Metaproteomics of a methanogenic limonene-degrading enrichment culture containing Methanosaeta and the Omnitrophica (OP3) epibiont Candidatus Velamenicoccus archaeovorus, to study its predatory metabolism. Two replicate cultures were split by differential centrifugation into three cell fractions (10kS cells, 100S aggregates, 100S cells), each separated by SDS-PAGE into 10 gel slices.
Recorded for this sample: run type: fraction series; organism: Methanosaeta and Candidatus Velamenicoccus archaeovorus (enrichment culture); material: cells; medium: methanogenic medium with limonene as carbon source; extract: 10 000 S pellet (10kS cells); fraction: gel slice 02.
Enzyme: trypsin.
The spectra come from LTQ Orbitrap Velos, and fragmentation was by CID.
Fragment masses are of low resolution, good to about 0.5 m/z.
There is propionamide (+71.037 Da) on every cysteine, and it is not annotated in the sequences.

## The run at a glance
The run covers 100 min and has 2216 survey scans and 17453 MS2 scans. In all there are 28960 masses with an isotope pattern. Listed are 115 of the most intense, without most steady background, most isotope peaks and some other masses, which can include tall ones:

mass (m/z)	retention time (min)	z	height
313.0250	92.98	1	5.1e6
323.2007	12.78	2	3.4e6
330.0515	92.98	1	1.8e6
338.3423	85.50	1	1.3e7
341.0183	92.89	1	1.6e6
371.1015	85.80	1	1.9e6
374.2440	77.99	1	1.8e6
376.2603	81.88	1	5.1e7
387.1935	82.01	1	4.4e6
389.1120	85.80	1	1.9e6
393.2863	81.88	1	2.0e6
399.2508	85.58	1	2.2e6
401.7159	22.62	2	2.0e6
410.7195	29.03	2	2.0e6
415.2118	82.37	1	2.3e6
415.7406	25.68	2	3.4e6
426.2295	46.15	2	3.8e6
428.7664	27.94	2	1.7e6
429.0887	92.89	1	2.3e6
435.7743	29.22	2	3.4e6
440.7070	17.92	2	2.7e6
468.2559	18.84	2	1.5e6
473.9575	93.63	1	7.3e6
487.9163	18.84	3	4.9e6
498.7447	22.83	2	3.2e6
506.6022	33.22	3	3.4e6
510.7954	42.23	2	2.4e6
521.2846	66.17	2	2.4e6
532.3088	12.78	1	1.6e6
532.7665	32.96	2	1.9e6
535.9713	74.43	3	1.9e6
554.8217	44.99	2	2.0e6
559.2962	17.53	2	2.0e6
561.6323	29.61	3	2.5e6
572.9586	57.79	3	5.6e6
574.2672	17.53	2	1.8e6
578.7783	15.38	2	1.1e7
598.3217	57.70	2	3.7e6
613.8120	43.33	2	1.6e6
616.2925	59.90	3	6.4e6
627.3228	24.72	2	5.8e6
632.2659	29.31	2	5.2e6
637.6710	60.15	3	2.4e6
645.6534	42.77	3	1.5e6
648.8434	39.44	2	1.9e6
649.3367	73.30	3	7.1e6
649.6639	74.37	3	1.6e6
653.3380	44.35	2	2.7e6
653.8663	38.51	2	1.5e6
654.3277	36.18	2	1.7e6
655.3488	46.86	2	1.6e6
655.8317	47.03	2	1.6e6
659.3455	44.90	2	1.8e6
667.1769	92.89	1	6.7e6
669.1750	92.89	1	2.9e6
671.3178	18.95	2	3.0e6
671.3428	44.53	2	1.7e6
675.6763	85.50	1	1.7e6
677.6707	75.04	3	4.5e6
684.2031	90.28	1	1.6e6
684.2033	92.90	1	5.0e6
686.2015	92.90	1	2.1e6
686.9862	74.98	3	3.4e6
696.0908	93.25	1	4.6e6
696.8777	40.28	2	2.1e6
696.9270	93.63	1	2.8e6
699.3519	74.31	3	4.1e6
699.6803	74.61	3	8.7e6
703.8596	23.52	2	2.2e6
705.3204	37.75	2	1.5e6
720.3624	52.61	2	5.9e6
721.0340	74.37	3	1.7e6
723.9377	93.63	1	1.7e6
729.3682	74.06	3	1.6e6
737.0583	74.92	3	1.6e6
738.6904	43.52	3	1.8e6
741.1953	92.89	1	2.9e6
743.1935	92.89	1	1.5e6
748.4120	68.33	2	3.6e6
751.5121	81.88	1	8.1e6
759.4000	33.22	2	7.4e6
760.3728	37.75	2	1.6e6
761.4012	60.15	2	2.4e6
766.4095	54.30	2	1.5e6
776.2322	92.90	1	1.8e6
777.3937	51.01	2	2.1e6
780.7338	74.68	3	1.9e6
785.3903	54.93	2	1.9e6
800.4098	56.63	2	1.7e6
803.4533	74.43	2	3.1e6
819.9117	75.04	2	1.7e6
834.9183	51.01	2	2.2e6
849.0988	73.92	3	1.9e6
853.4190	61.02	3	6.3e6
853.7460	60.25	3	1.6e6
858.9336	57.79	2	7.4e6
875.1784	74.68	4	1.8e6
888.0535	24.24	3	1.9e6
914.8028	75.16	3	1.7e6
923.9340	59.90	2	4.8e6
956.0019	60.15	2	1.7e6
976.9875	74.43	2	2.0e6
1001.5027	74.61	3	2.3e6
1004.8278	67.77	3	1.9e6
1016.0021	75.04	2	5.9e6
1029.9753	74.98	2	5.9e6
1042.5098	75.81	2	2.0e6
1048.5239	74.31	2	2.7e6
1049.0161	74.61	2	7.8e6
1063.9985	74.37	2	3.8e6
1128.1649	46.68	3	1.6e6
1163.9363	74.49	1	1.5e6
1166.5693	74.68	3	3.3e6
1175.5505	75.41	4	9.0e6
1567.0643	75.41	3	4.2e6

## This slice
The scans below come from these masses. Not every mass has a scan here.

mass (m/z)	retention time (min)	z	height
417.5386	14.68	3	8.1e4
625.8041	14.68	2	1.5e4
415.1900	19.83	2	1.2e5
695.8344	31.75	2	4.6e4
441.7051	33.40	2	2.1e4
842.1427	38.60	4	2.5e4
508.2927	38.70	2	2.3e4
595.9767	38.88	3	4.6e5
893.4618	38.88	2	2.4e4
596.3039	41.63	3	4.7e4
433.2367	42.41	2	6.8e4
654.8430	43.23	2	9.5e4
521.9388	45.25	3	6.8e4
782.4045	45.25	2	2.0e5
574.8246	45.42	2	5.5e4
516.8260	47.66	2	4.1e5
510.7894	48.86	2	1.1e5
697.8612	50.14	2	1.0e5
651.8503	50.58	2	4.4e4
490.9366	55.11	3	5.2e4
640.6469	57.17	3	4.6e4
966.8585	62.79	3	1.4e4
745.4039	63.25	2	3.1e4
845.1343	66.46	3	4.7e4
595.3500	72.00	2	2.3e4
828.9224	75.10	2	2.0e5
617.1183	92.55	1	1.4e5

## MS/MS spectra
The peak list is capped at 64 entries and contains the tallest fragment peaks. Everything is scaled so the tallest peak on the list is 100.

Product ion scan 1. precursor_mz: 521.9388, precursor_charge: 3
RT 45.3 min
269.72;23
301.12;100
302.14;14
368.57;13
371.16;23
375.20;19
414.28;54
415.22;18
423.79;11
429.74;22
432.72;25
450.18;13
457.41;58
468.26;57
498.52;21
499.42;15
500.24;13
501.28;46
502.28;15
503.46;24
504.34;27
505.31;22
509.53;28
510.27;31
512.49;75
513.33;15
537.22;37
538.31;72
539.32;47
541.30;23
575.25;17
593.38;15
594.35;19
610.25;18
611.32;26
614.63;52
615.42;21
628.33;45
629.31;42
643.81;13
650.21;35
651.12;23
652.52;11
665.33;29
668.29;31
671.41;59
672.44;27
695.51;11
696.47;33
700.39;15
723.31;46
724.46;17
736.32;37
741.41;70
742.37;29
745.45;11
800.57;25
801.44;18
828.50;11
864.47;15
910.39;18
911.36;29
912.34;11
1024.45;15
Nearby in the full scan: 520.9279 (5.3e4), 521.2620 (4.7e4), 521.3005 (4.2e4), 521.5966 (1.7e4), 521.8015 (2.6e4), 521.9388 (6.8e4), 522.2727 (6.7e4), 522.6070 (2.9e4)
Peptide call: LDSVLTAQAQGDAFK
Confidence in the match: almost certain, 99%
Annotated peaks:
368.57 → y7^2
432.72 → y8^2
450.18 → b9^2
468.26 → y9^2
537.22 → y5
575.25 → y11^2
611.32 → b6-18
665.33 → y6
668.29 → y13^2
700.39 → b7
736.32 → y7
828.50 → b8
864.47 → y8

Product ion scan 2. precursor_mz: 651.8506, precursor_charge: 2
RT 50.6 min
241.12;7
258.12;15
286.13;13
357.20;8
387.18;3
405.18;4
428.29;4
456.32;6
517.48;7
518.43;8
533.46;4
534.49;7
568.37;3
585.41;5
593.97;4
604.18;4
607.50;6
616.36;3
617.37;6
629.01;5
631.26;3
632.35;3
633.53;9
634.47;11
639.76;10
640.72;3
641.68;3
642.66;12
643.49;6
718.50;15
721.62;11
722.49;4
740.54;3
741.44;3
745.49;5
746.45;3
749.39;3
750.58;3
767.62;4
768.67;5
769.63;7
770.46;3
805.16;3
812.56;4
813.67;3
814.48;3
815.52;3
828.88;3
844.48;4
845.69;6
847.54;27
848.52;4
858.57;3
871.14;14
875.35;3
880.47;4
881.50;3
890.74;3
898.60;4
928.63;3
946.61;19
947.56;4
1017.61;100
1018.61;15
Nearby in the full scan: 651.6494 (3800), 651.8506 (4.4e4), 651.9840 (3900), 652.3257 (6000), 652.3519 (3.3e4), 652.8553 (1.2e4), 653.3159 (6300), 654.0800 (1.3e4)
Peptide call: WVAVETVIEEK
Confidence in the match: almost certain, 99%
Annotated peaks:
258.12 → y2-18 or a2
286.13 → b2
357.20 → b3
405.18 → y3
428.29 → a4
456.32 → b4
518.43 → y4
585.41 → b5
617.37 → y5
642.66 → precursor-18^2
718.50 → y6
847.54 → y7
848.52 → y7 iso1
880.47 → b8-18
898.60 → b8
928.63 → y8-18
946.61 → y8
947.56 → y8 iso1
1017.61 → y9
1018.61 → y9 iso1

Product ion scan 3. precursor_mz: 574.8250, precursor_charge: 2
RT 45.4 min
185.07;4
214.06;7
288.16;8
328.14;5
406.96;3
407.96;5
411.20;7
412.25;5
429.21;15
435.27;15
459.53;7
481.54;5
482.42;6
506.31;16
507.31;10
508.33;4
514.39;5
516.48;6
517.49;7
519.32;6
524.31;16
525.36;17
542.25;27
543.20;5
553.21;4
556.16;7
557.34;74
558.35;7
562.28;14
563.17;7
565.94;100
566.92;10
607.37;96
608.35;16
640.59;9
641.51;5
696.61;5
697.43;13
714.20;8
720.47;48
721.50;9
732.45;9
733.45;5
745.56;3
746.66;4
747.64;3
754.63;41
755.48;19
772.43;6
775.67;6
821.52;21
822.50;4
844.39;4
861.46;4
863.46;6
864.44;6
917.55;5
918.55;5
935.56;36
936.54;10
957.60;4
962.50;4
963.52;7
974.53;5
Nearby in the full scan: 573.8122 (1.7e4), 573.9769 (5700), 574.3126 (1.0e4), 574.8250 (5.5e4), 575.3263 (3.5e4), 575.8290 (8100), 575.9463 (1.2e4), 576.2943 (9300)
Peptide call: VNNTITAFIR
Confidence in the match: almost certain, 99%
Annotated peaks:
214.06 → b2
288.16 → y2
328.14 → b3
429.21 → b4
435.27 → y3
506.31 → y4
524.31 → b5-18
525.36 → y9^2 or b5-17
542.25 → b5
543.20 → b5 iso1
565.94 → precursor-18^2
607.37 → y5
608.35 → y5 iso1
697.43 → b7-17
720.47 → y6
721.50 → y6 iso1
821.52 → y7
822.50 → y7 iso1
844.39 → b8-17
861.46 → b8
917.55 → y8-18
918.55 → y8-17
935.56 → y8
936.54 → y8 iso1
957.60 → b9-17
974.53 → b9

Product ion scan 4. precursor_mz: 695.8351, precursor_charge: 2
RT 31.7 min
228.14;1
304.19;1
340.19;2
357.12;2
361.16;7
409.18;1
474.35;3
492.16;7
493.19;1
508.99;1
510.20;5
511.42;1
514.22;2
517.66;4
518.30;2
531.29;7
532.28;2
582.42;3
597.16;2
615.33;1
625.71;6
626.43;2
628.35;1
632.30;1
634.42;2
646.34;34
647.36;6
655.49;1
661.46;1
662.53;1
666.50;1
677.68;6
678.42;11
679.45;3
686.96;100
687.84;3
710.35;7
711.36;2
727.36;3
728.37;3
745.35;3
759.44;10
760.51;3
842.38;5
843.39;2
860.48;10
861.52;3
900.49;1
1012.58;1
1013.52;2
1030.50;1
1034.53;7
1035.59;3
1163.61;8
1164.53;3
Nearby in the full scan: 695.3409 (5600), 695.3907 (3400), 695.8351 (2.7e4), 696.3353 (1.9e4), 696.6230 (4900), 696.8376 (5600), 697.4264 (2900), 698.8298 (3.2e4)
Peptide call: QVECTIN[+0.9840]GIGER
Confidence in the match: highly likely, 90%
Annotated peaks:
304.19 → y2
361.16 → y3
474.35 → y4
582.42 → y10^2
646.34 → y6
647.36 → y6 iso1
686.96 → precursor-18^2
727.36 → b6-18
745.35 → b6
759.44 → y7
760.51 → y7 iso1
860.48 → y8
861.52 → y8 iso1
1030.50 → b9
1034.53 → y9
1035.59 → y9 iso1
1163.61 → y10
1164.53 → y10 iso1

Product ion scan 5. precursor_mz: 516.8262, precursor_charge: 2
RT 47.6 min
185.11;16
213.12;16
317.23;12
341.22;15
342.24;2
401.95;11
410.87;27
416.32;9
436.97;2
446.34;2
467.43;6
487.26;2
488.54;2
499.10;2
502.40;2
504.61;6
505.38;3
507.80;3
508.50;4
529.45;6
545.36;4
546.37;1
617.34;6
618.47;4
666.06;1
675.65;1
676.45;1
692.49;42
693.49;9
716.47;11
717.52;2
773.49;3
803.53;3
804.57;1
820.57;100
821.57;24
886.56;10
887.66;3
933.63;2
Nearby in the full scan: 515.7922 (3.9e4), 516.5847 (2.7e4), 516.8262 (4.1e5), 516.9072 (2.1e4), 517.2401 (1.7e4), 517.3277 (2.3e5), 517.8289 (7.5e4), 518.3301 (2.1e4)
Peptide call: VIQYLVGLK
Confidence in the match: almost certain, 99%
Annotated peaks:
185.11 → a2
213.12 → b2
317.23 → y3
341.22 → b3
410.87 → y7^2
416.32 → y4
467.43 → y8^2
487.26 → b4-17
507.80 → precursor-18^2
529.45 → y5
617.34 → b5
692.49 → y6
693.49 → y6 iso1
716.47 → b6
717.52 → b6 iso1
773.49 → b7
803.53 → y7-17
804.57 → y7-17 iso1
820.57 → y7
821.57 → y7 iso1
886.56 → b8
887.66 → b8 iso1
933.63 → y8

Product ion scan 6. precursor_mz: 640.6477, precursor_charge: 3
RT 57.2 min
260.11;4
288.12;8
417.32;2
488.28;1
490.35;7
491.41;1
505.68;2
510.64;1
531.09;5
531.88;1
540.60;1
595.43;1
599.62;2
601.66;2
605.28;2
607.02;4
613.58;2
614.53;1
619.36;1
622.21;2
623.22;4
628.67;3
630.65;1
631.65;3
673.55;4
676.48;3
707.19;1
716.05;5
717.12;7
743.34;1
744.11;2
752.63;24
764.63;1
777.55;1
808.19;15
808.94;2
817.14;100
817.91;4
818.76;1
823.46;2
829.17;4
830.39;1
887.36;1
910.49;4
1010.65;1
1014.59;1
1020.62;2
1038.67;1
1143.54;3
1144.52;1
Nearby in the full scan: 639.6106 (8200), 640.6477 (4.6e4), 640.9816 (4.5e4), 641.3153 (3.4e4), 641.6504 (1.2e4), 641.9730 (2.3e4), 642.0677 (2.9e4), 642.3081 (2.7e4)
Peptide call: TWEASGHLQSFADPFVK
Confidence in the match: almost certain, 99%
Annotated peaks:
260.11 → a2
288.12 → b2
490.35 → y4
491.41 → y4 iso1
605.28 → y5
607.02 → y16^3
623.22 → b11^2
673.55 → y12^2
676.48 → y6
716.05 → b13^2
717.12 → y13^2
752.63 → y14^2
808.19 → y15-18^2
817.14 → y15^2
910.49 → y8

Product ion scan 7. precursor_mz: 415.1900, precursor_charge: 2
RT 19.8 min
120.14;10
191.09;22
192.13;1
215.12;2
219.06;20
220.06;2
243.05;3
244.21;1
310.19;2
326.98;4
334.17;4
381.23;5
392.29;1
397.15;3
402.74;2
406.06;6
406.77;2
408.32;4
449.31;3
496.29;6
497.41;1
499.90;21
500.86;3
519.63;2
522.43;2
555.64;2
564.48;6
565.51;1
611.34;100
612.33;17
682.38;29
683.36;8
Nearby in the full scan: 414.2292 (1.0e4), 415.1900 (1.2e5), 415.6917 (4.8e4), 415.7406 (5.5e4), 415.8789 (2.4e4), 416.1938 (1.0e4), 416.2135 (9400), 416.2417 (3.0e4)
Peptide call: FADDAYK
Confidence in the match: almost certain, 99%
Annotated peaks:
191.09 → a2
219.06 → b2
310.19 → y2
334.17 → b3
381.23 → y3
449.31 → b4
496.29 → y4
497.41 → y4 iso1
611.34 → y5
612.33 → y5 iso1
682.38 → y6
683.36 → b6

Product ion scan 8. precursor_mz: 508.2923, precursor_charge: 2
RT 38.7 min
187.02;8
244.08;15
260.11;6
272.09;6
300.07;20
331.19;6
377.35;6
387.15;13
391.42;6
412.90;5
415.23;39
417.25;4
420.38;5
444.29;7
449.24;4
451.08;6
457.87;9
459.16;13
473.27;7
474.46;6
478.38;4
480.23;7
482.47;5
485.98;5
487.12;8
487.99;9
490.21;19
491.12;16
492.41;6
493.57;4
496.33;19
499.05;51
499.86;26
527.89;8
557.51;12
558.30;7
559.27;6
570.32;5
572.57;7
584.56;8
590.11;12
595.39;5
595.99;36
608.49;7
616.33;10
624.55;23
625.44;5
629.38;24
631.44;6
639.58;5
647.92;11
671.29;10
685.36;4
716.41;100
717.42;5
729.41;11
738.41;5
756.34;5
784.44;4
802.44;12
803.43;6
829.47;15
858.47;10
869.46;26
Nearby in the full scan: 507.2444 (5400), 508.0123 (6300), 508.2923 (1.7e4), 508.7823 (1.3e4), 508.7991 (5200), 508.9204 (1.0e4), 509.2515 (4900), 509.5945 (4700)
Peptide call: DAISGIQAIK
Confidence in the match: almost certain, 99%
Annotated peaks:
187.02 → b2
260.11 → y2
272.09 → a3
300.07 → b3
331.19 → y3
387.15 → b4
415.23 → y8^2
444.29 → b5
459.16 → y4
499.05 → precursor-18^2
629.38 → y6
685.36 → b7
716.41 → y7
717.42 → y7 iso1
738.41 → b8-18
756.34 → b8
829.47 → y8
869.46 → b9

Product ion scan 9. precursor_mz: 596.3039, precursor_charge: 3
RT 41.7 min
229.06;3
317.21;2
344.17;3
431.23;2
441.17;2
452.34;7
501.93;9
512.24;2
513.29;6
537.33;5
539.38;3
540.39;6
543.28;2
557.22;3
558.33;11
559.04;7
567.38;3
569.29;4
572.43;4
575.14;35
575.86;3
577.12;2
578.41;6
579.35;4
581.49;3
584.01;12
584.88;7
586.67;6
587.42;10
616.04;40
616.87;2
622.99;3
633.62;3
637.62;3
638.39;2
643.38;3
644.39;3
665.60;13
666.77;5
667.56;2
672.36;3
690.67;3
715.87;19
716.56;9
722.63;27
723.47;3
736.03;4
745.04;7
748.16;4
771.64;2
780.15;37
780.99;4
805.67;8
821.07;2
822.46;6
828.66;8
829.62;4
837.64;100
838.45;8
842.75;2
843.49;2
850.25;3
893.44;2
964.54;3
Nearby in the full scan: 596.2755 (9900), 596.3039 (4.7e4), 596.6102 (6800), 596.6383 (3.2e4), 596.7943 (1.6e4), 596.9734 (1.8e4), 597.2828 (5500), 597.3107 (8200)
Peptide call: LN[+0.9840]DNVDIVGM[+15.9949]RPEIGK
Confidence in the match: highly likely, 95%
Annotated peaks:
229.06 → b2
317.21 → y3
344.17 → b3
452.34 → y8^2
501.93 → y9^2
543.28 → y5
557.22 → b5
558.33 → y10^2
616.04 → y11^2
622.99 → b11^2
665.60 → y12^2
672.36 → b6
722.63 → y13^2
736.03 → b13^2
780.15 → y14^2
837.64 → y15^2

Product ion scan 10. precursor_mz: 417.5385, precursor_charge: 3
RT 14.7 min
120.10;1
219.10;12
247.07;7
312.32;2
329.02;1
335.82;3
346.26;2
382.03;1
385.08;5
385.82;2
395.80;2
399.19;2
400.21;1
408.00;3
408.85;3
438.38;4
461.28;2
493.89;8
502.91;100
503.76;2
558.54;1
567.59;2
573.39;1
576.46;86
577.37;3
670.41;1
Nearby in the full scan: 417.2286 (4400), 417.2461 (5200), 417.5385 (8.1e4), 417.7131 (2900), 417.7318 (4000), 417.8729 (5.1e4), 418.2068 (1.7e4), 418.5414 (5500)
Peptide call: VFEREEDAQK
Confidence in the match: almost certain, 99%
Annotated peaks:
219.10 → a2
247.07 → b2
335.82 → y8^3
346.26 → y3
438.38 → y7^2
493.89 → y8-18^2
502.91 → y8^2
576.46 → y9^2

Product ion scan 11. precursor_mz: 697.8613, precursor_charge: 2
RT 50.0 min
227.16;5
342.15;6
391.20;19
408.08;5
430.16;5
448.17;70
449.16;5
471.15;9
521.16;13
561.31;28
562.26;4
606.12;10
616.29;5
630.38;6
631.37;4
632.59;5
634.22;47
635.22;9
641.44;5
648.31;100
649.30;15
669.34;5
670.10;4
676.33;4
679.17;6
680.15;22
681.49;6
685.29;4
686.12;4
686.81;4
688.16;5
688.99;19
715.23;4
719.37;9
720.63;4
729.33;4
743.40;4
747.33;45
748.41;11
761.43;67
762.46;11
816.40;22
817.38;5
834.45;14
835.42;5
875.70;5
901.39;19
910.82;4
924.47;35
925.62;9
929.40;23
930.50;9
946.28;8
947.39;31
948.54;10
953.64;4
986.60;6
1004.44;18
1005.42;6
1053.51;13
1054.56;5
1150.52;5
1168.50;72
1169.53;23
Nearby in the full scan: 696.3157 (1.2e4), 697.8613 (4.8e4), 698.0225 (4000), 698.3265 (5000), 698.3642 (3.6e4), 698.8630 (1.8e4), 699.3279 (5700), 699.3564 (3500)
Peptide call: IIDEYISLGSER
Confidence in the match: almost certain, 99%
Annotated peaks:
227.16 → b2
342.15 → b3
391.20 → y3
430.16 → y4-18
448.17 → y4
449.16 → y4 iso1
471.15 → b4
561.31 → y5
562.26 → y5 iso1
616.29 → b5-18
630.38 → y6-18
634.22 → b5
635.22 → b5 iso1
641.44 → y11^2
648.31 → y6
649.30 → y6 iso1
688.99 → precursor-18^2
719.37 → a6
729.33 → b6-18
743.40 → y7-18
747.33 → b6
748.41 → b6 iso1
761.43 → y7
762.46 → y7 iso1
816.40 → b7-18
834.45 → b7
835.42 → b7 iso1
924.47 → y8
925.62 → y8 iso1
929.40 → b8-18
930.50 → b8-18 iso1
947.39 → b8
948.54 → b8 iso1
986.60 → b9-18
1004.44 → b9
1005.42 → b9 iso1
1053.51 → y9
1054.56 → y9 iso1
1150.52 → y10-18
1168.50 → y10
1169.53 → y10 iso1

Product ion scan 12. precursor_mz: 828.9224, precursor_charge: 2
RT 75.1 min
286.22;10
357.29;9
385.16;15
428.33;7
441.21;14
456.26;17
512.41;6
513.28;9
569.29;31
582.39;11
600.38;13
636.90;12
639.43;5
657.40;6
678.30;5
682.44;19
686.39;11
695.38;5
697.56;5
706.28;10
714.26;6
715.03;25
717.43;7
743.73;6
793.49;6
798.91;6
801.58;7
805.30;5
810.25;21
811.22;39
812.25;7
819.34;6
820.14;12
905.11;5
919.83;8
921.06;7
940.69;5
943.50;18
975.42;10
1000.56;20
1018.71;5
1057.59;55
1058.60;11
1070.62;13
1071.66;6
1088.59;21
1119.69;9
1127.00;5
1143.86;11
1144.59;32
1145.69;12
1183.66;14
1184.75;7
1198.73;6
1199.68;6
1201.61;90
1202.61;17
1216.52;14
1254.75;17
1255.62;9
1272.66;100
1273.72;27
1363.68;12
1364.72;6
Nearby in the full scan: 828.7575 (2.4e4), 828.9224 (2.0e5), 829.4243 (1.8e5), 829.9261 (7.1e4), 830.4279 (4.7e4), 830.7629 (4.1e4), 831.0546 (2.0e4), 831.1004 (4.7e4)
Peptide call: no peptide assigned

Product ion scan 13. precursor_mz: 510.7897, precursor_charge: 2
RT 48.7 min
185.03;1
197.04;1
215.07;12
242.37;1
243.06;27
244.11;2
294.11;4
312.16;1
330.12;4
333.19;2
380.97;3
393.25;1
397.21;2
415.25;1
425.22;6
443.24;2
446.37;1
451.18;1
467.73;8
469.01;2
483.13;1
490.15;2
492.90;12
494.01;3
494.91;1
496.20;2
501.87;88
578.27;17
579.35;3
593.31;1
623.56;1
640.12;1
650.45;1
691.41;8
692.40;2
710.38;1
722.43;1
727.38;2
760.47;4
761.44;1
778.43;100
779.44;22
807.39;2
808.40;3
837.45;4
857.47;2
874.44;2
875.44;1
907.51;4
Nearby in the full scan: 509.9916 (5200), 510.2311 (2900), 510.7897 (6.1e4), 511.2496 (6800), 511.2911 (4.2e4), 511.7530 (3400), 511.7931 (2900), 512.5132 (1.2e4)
Peptide call: LESIANVFK
Confidence in the match: almost certain, 99%
Annotated peaks:
215.07 → a2
243.06 → b2
294.11 → y2
330.12 → b3
425.22 → b4-18
443.24 → b4
490.15 → y4-17
496.20 → b5-18
501.87 → precursor-18^2
578.27 → y5
579.35 → y5 iso1
691.41 → y6
692.40 → y6 iso1
760.47 → y7-18
778.43 → y7
779.44 → y7 iso1
907.51 → y8

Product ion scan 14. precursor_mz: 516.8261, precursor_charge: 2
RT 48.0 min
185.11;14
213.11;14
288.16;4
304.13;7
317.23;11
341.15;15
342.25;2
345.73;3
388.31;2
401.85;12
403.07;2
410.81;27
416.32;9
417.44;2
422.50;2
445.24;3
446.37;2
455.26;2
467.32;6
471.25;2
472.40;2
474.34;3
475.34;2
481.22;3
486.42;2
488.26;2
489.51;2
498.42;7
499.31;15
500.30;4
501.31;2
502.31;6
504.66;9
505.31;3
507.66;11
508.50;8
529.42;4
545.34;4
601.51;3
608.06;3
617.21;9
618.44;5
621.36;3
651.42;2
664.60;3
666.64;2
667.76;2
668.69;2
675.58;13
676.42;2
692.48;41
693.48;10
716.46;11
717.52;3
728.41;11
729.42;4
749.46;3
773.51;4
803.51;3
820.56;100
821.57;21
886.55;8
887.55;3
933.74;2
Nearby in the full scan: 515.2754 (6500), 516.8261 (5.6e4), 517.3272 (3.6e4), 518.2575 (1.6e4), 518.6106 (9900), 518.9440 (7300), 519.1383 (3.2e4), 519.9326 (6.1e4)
The same precursor as scan 5 and at about the same time. Shared peaks include that scan's y3, y4, y5, y6, y7, y7^2, y8 and y8^2.
Peptide call: VIQYLVGLK
Confidence in the match: almost certain, 99%
Annotated peaks:
185.11 → a2
213.11 → b2
317.23 → y3
341.15 → b3
410.81 → y7^2
416.32 → y4
417.44 → y4 iso1
467.32 → y8^2
507.66 → precursor-18^2
529.42 → y5
692.48 → y6
693.48 → y6 iso1
716.46 → b6
717.52 → b6 iso1
773.51 → b7
803.51 → y7-17
820.56 → y7
821.57 → y7 iso1
886.55 → b8
887.55 → b8 iso1
933.74 → y8

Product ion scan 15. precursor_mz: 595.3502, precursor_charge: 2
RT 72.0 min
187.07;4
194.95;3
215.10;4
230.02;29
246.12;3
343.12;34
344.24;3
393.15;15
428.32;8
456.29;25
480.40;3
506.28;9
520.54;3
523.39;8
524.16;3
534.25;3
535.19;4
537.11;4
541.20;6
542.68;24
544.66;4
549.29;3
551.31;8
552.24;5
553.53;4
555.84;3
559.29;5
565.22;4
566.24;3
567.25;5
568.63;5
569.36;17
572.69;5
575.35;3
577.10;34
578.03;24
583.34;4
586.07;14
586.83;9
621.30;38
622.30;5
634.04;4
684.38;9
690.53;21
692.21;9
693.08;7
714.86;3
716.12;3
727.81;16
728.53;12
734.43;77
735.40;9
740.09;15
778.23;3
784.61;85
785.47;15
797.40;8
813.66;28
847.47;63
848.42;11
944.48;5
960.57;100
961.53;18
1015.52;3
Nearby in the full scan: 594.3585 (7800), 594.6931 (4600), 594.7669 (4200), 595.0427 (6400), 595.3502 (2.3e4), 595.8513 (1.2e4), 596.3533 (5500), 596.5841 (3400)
Peptide call: TQLILDIFAR
Confidence in the match: almost certain, 99%
Annotated peaks:
230.02 → b2
246.12 → y2
343.12 → b3
393.15 → y3
428.32 → a4
456.29 → b4
506.28 → y4
551.31 → b5-18
569.36 → b5
621.30 → y5
622.30 → y5 iso1
684.38 → b6
734.43 → y6
735.40 → y6 iso1
797.40 → b7
847.47 → y7
848.42 → y7 iso1
944.48 → b8
960.57 → y8
961.53 → y8 iso1
1015.52 → b9

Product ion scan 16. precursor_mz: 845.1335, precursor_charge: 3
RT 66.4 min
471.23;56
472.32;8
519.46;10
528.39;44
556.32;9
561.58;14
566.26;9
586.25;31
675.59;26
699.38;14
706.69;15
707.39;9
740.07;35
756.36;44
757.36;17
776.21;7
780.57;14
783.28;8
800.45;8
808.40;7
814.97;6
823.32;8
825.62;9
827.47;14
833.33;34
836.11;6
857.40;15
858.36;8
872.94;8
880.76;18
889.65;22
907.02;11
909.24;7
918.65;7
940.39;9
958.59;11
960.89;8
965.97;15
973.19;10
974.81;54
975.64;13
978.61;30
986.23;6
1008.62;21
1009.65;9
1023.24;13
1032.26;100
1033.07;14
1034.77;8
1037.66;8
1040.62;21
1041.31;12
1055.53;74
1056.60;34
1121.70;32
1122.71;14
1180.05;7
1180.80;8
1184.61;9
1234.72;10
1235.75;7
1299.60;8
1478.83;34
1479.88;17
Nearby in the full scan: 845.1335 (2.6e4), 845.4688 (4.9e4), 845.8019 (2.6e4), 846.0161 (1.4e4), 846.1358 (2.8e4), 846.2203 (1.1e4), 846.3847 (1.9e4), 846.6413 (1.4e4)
Peptide call: SLLNKPELLILDEPTTGLDPQAR
Confidence in the match: almost certain, 99%
Annotated peaks:
471.23 → y4
472.32 → y4 iso1
528.39 → y10^2
556.32 → b5
561.58 → b10^2
586.25 → y5
675.59 → b12^2
699.38 → y6
706.69 → y13^2
740.07 → b13^2
756.36 → y7
757.36 → y7 iso1
857.40 → y8
858.36 → y8 iso1
889.65 → b16^2
958.59 → y9
974.81 → b18^2
1008.62 → b9
1009.65 → b9 iso1
1023.24 → b19-18^2
1032.26 → b19^2
1055.53 → y10
1056.60 → y10 iso1
1121.70 → b10
1122.71 → b10 iso1
1180.05 → b22^2
1184.61 → y11
1234.72 → b11
1235.75 → b11 iso1
1299.60 → y12
1478.83 → b13
1479.88 → b13 iso1

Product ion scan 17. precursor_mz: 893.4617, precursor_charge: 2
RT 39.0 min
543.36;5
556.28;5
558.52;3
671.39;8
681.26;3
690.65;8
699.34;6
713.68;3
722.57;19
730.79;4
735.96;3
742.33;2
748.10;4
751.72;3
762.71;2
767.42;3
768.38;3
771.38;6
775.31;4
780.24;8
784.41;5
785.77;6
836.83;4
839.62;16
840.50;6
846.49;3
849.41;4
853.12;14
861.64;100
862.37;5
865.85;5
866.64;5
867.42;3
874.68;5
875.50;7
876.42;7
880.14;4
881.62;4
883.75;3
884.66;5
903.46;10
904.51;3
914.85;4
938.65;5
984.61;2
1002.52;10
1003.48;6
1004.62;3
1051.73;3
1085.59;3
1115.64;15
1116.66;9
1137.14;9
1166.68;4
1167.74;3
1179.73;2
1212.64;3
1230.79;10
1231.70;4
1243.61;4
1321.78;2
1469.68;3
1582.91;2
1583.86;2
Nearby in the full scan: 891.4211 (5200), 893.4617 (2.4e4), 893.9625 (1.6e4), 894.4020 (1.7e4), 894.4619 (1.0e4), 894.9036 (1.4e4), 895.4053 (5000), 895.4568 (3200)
Peptide call: LNDNVDIVGM[+15.9949]RPEIGK
Confidence in the match: almost certain, 99%
Annotated peaks:
543.36 → y5
556.28 → b5
671.39 → b6
699.34 → y6
722.57 → y13^2
767.42 → b7-17
784.41 → b7
846.49 → y7
903.46 → y8
904.51 → y8 iso1
984.61 → y9-18
1002.52 → y9
1003.48 → y9 iso1
1115.64 → y10
1116.66 → y10 iso1
1212.64 → y11-18
1230.79 → y11
1231.70 → y11 iso1
1243.61 → b11
1469.68 → b13
1582.91 → b14
1583.86 → b14 iso1

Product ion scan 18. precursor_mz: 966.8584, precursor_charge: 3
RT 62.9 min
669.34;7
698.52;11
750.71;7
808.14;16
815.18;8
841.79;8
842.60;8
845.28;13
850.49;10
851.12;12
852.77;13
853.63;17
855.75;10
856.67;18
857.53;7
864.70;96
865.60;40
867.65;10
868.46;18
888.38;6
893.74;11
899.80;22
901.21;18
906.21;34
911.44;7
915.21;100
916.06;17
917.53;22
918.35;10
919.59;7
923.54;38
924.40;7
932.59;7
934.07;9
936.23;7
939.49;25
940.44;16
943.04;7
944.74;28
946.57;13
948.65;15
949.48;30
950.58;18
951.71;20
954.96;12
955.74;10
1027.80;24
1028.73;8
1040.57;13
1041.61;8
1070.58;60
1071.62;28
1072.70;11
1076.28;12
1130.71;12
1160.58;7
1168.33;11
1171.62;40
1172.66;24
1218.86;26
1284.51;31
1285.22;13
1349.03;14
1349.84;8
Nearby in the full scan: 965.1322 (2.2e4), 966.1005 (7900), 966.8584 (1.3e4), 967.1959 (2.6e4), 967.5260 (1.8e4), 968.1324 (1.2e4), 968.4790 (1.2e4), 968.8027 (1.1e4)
Peptide call: RIVTEVPGVVSVTYNITPKPPSTMEAI
Confidence in the match: almost certain, 99%
Annotated peaks:
669.34 → b13^2
698.52 → b6
808.14 → b15^2
845.28 → y8
864.70 → b16^2
906.21 → b17-18^2
915.21 → b17^2
923.54 → b26^3 or a9
951.71 → b9
1027.80 → b19^2
1070.58 → y10
1071.62 → y10 iso1
1076.28 → b20^2
1168.33 → b22^2
1171.62 → y11
1172.66 → y11 iso1
1218.86 → b23^2 or b12-18
1284.51 → b24^2 or y12
1349.03 → b25^2

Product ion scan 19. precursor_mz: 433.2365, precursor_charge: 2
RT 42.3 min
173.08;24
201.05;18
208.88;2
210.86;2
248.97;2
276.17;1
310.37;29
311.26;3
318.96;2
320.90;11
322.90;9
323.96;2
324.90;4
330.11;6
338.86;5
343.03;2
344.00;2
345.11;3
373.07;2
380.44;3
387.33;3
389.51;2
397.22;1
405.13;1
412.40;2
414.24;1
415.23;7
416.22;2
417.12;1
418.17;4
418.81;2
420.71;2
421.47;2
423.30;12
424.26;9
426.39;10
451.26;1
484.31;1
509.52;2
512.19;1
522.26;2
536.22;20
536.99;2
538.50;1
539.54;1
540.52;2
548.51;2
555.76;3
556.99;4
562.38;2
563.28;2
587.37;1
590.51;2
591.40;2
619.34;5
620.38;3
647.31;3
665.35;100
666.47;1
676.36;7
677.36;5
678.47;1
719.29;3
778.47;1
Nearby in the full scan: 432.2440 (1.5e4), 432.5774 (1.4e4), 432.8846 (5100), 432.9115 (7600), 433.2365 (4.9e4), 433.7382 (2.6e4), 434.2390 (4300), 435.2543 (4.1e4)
Peptide call: SLELFEK
Confidence in the match: almost certain, 99%
Annotated peaks:
173.08 → a2
201.05 → b2
330.11 → b3
415.23 → a4
423.30 → y3
536.22 → y4
647.31 → y5-18
665.35 → y5
666.47 → y5 iso1
719.29 → b6

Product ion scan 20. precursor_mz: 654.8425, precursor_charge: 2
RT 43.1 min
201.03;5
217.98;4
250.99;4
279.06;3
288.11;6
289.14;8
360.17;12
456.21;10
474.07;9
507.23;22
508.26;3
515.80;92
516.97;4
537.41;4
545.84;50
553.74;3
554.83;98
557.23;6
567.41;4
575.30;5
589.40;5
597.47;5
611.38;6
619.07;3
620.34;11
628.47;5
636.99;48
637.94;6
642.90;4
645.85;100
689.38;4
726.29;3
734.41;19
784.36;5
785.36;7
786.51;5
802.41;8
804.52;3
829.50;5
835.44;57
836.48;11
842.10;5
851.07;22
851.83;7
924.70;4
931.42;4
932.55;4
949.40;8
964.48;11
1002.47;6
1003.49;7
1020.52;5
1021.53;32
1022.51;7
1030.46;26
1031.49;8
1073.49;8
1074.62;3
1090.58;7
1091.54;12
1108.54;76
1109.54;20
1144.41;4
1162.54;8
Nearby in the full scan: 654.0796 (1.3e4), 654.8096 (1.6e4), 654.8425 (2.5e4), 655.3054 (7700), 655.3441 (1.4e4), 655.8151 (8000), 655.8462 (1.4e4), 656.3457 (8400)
Peptide call: SLSGETNLFAAAK
Confidence in the match: almost certain, 99%
Annotated peaks:
217.98 → y2
288.11 → b3
289.14 → y3
360.17 → y4
456.21 → b5-18
474.07 → b5
507.23 → y5
508.26 → y5 iso1
545.84 → y11-18^2
554.83 → y11^2
557.23 → b6-18
575.30 → b6
611.38 → y12^2
620.34 → y6
645.85 → precursor-18^2
689.38 → b7
734.41 → y7
784.36 → b8-18
785.36 → b8-17
802.41 → b8
835.44 → y8
836.48 → y8 iso1
931.42 → b9-18
949.40 → b9
964.48 → y9
1002.47 → b10-18
1020.52 → b10
1021.53 → y10
1022.51 → y10 iso1
1073.49 → b11-18
1090.58 → y11-18
1091.54 → b11
1108.54 → y11
1109.54 → y11 iso1
1162.54 → b12

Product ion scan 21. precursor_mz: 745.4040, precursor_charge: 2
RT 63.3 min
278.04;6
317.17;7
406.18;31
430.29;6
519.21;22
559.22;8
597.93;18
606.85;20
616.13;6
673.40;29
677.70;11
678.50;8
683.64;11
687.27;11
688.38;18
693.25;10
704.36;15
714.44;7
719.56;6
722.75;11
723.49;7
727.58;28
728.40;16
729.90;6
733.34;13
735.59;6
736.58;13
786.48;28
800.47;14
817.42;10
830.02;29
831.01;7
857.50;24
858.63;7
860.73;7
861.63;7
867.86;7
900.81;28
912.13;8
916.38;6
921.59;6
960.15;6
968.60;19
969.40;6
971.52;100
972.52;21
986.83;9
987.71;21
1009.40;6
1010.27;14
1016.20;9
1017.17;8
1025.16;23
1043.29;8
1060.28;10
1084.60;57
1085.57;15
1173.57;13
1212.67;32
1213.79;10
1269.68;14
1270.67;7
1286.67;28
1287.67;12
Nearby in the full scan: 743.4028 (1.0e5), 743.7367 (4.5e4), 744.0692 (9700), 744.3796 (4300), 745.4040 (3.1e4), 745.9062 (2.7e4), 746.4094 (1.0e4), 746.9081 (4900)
Peptide call: NYQINAINELLGK
Confidence in the match: almost certain, 99%
Annotated peaks:
278.04 → b2
317.17 → y3
406.18 → b3
430.29 → y4
519.21 → b4
559.22 → y5
606.85 → y11^2
616.13 → b5-17
673.40 → y6
687.27 → b6-17
688.38 → y12^2
704.36 → b6
736.58 → precursor-18^2
786.48 → y7
800.47 → b7-17
817.42 → b7
857.50 → y8
858.63 → y8 iso1
971.52 → y9
972.52 → y9 iso1
1084.60 → y10
1085.57 → y10 iso1
1173.57 → b10
1212.67 → y11
1213.79 → y11 iso1
1269.68 → b11-17
1270.67 → b11-17 iso1
1286.67 → b11
1287.67 → b11 iso1

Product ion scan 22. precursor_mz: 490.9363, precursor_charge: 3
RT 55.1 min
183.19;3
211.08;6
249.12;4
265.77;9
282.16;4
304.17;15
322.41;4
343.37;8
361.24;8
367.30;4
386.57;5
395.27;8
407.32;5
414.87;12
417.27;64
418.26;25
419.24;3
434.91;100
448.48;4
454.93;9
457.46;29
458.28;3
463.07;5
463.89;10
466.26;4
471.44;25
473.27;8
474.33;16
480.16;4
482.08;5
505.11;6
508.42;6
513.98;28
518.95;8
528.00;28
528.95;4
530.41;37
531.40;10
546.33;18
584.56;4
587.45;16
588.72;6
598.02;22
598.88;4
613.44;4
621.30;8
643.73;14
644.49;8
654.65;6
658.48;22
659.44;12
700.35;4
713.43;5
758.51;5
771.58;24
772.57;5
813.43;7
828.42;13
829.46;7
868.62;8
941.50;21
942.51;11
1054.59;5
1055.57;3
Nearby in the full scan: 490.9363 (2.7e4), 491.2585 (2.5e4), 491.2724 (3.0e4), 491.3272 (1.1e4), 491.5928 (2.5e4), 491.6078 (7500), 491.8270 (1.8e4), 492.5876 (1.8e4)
Peptide call: YLEHGIDILIER
Confidence in the match: almost certain, 99%
Annotated peaks:
249.12 → a2
265.77 → y4^2
304.17 → y2
414.87 → b7^2
417.27 → y3
418.26 → y3 iso1
471.44 → b8^2
528.00 → b9^2
530.41 → y4
531.40 → y4 iso1
584.56 → b10^2
598.02 → y10^2
713.43 → b6
758.51 → y6
828.42 → b7
829.46 → b7 iso1
941.50 → b8
942.51 → b8 iso1
1054.59 → b9
1055.57 → b9 iso1

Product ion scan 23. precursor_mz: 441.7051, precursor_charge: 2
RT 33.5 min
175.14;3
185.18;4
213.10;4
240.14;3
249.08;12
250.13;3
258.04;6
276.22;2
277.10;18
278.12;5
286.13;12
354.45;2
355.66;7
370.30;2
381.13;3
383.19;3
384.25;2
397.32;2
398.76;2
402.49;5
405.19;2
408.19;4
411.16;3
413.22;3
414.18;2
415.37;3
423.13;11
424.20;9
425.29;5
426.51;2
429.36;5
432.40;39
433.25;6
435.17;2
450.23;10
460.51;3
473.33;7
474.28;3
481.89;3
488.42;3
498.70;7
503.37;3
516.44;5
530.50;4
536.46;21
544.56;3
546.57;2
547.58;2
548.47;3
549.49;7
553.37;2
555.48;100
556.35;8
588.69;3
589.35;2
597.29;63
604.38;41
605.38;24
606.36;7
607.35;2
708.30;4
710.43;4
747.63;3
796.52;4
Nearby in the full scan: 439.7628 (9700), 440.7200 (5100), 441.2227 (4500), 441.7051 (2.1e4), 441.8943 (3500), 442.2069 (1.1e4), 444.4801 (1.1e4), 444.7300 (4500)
Peptide call: DGLFCEK
Confidence in the match: almost certain, 98%
Annotated peaks:
276.22 → y2
286.13 → b3
432.40 → precursor-18^2
450.23 → y3
589.35 → b5-18
597.29 → y4
710.43 → y5

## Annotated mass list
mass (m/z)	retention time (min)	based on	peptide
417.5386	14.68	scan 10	VFEREEDAQK
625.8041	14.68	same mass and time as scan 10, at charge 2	VFEREEDAQK
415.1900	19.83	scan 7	FADDAYK
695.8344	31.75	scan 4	QVECTIN[+0.9840]GIGER
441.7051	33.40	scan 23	DGLFCEK
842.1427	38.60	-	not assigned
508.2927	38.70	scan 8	DAISGIQAIK
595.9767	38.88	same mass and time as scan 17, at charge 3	LNDNVDIVGM[+15.9949]RPEIGK
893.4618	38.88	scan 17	LNDNVDIVGM[+15.9949]RPEIGK
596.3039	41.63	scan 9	LN[+0.9840]DNVDIVGM[+15.9949]RPEIGK
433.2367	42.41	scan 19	SLELFEK
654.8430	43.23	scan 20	SLSGETNLFAAAK
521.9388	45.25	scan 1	LDSVLTAQAQGDAFK
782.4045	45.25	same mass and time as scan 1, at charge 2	LDSVLTAQAQGDAFK
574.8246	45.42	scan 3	VNNTITAFIR
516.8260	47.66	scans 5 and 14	VIQYLVGLK
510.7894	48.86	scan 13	LESIANVFK
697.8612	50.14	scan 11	IIDEYISLGSER
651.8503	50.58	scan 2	WVAVETVIEEK
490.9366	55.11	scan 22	YLEHGIDILIER
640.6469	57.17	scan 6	TWEASGHLQSFADPFVK
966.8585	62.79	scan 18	RIVTEVPGVVSVTYNITPKPPSTMEAI
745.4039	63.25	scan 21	NYQINAINELLGK
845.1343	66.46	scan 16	SLLNKPELLILDEPTTGLDPQAR
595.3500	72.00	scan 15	TQLILDIFAR
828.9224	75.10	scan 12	not assigned
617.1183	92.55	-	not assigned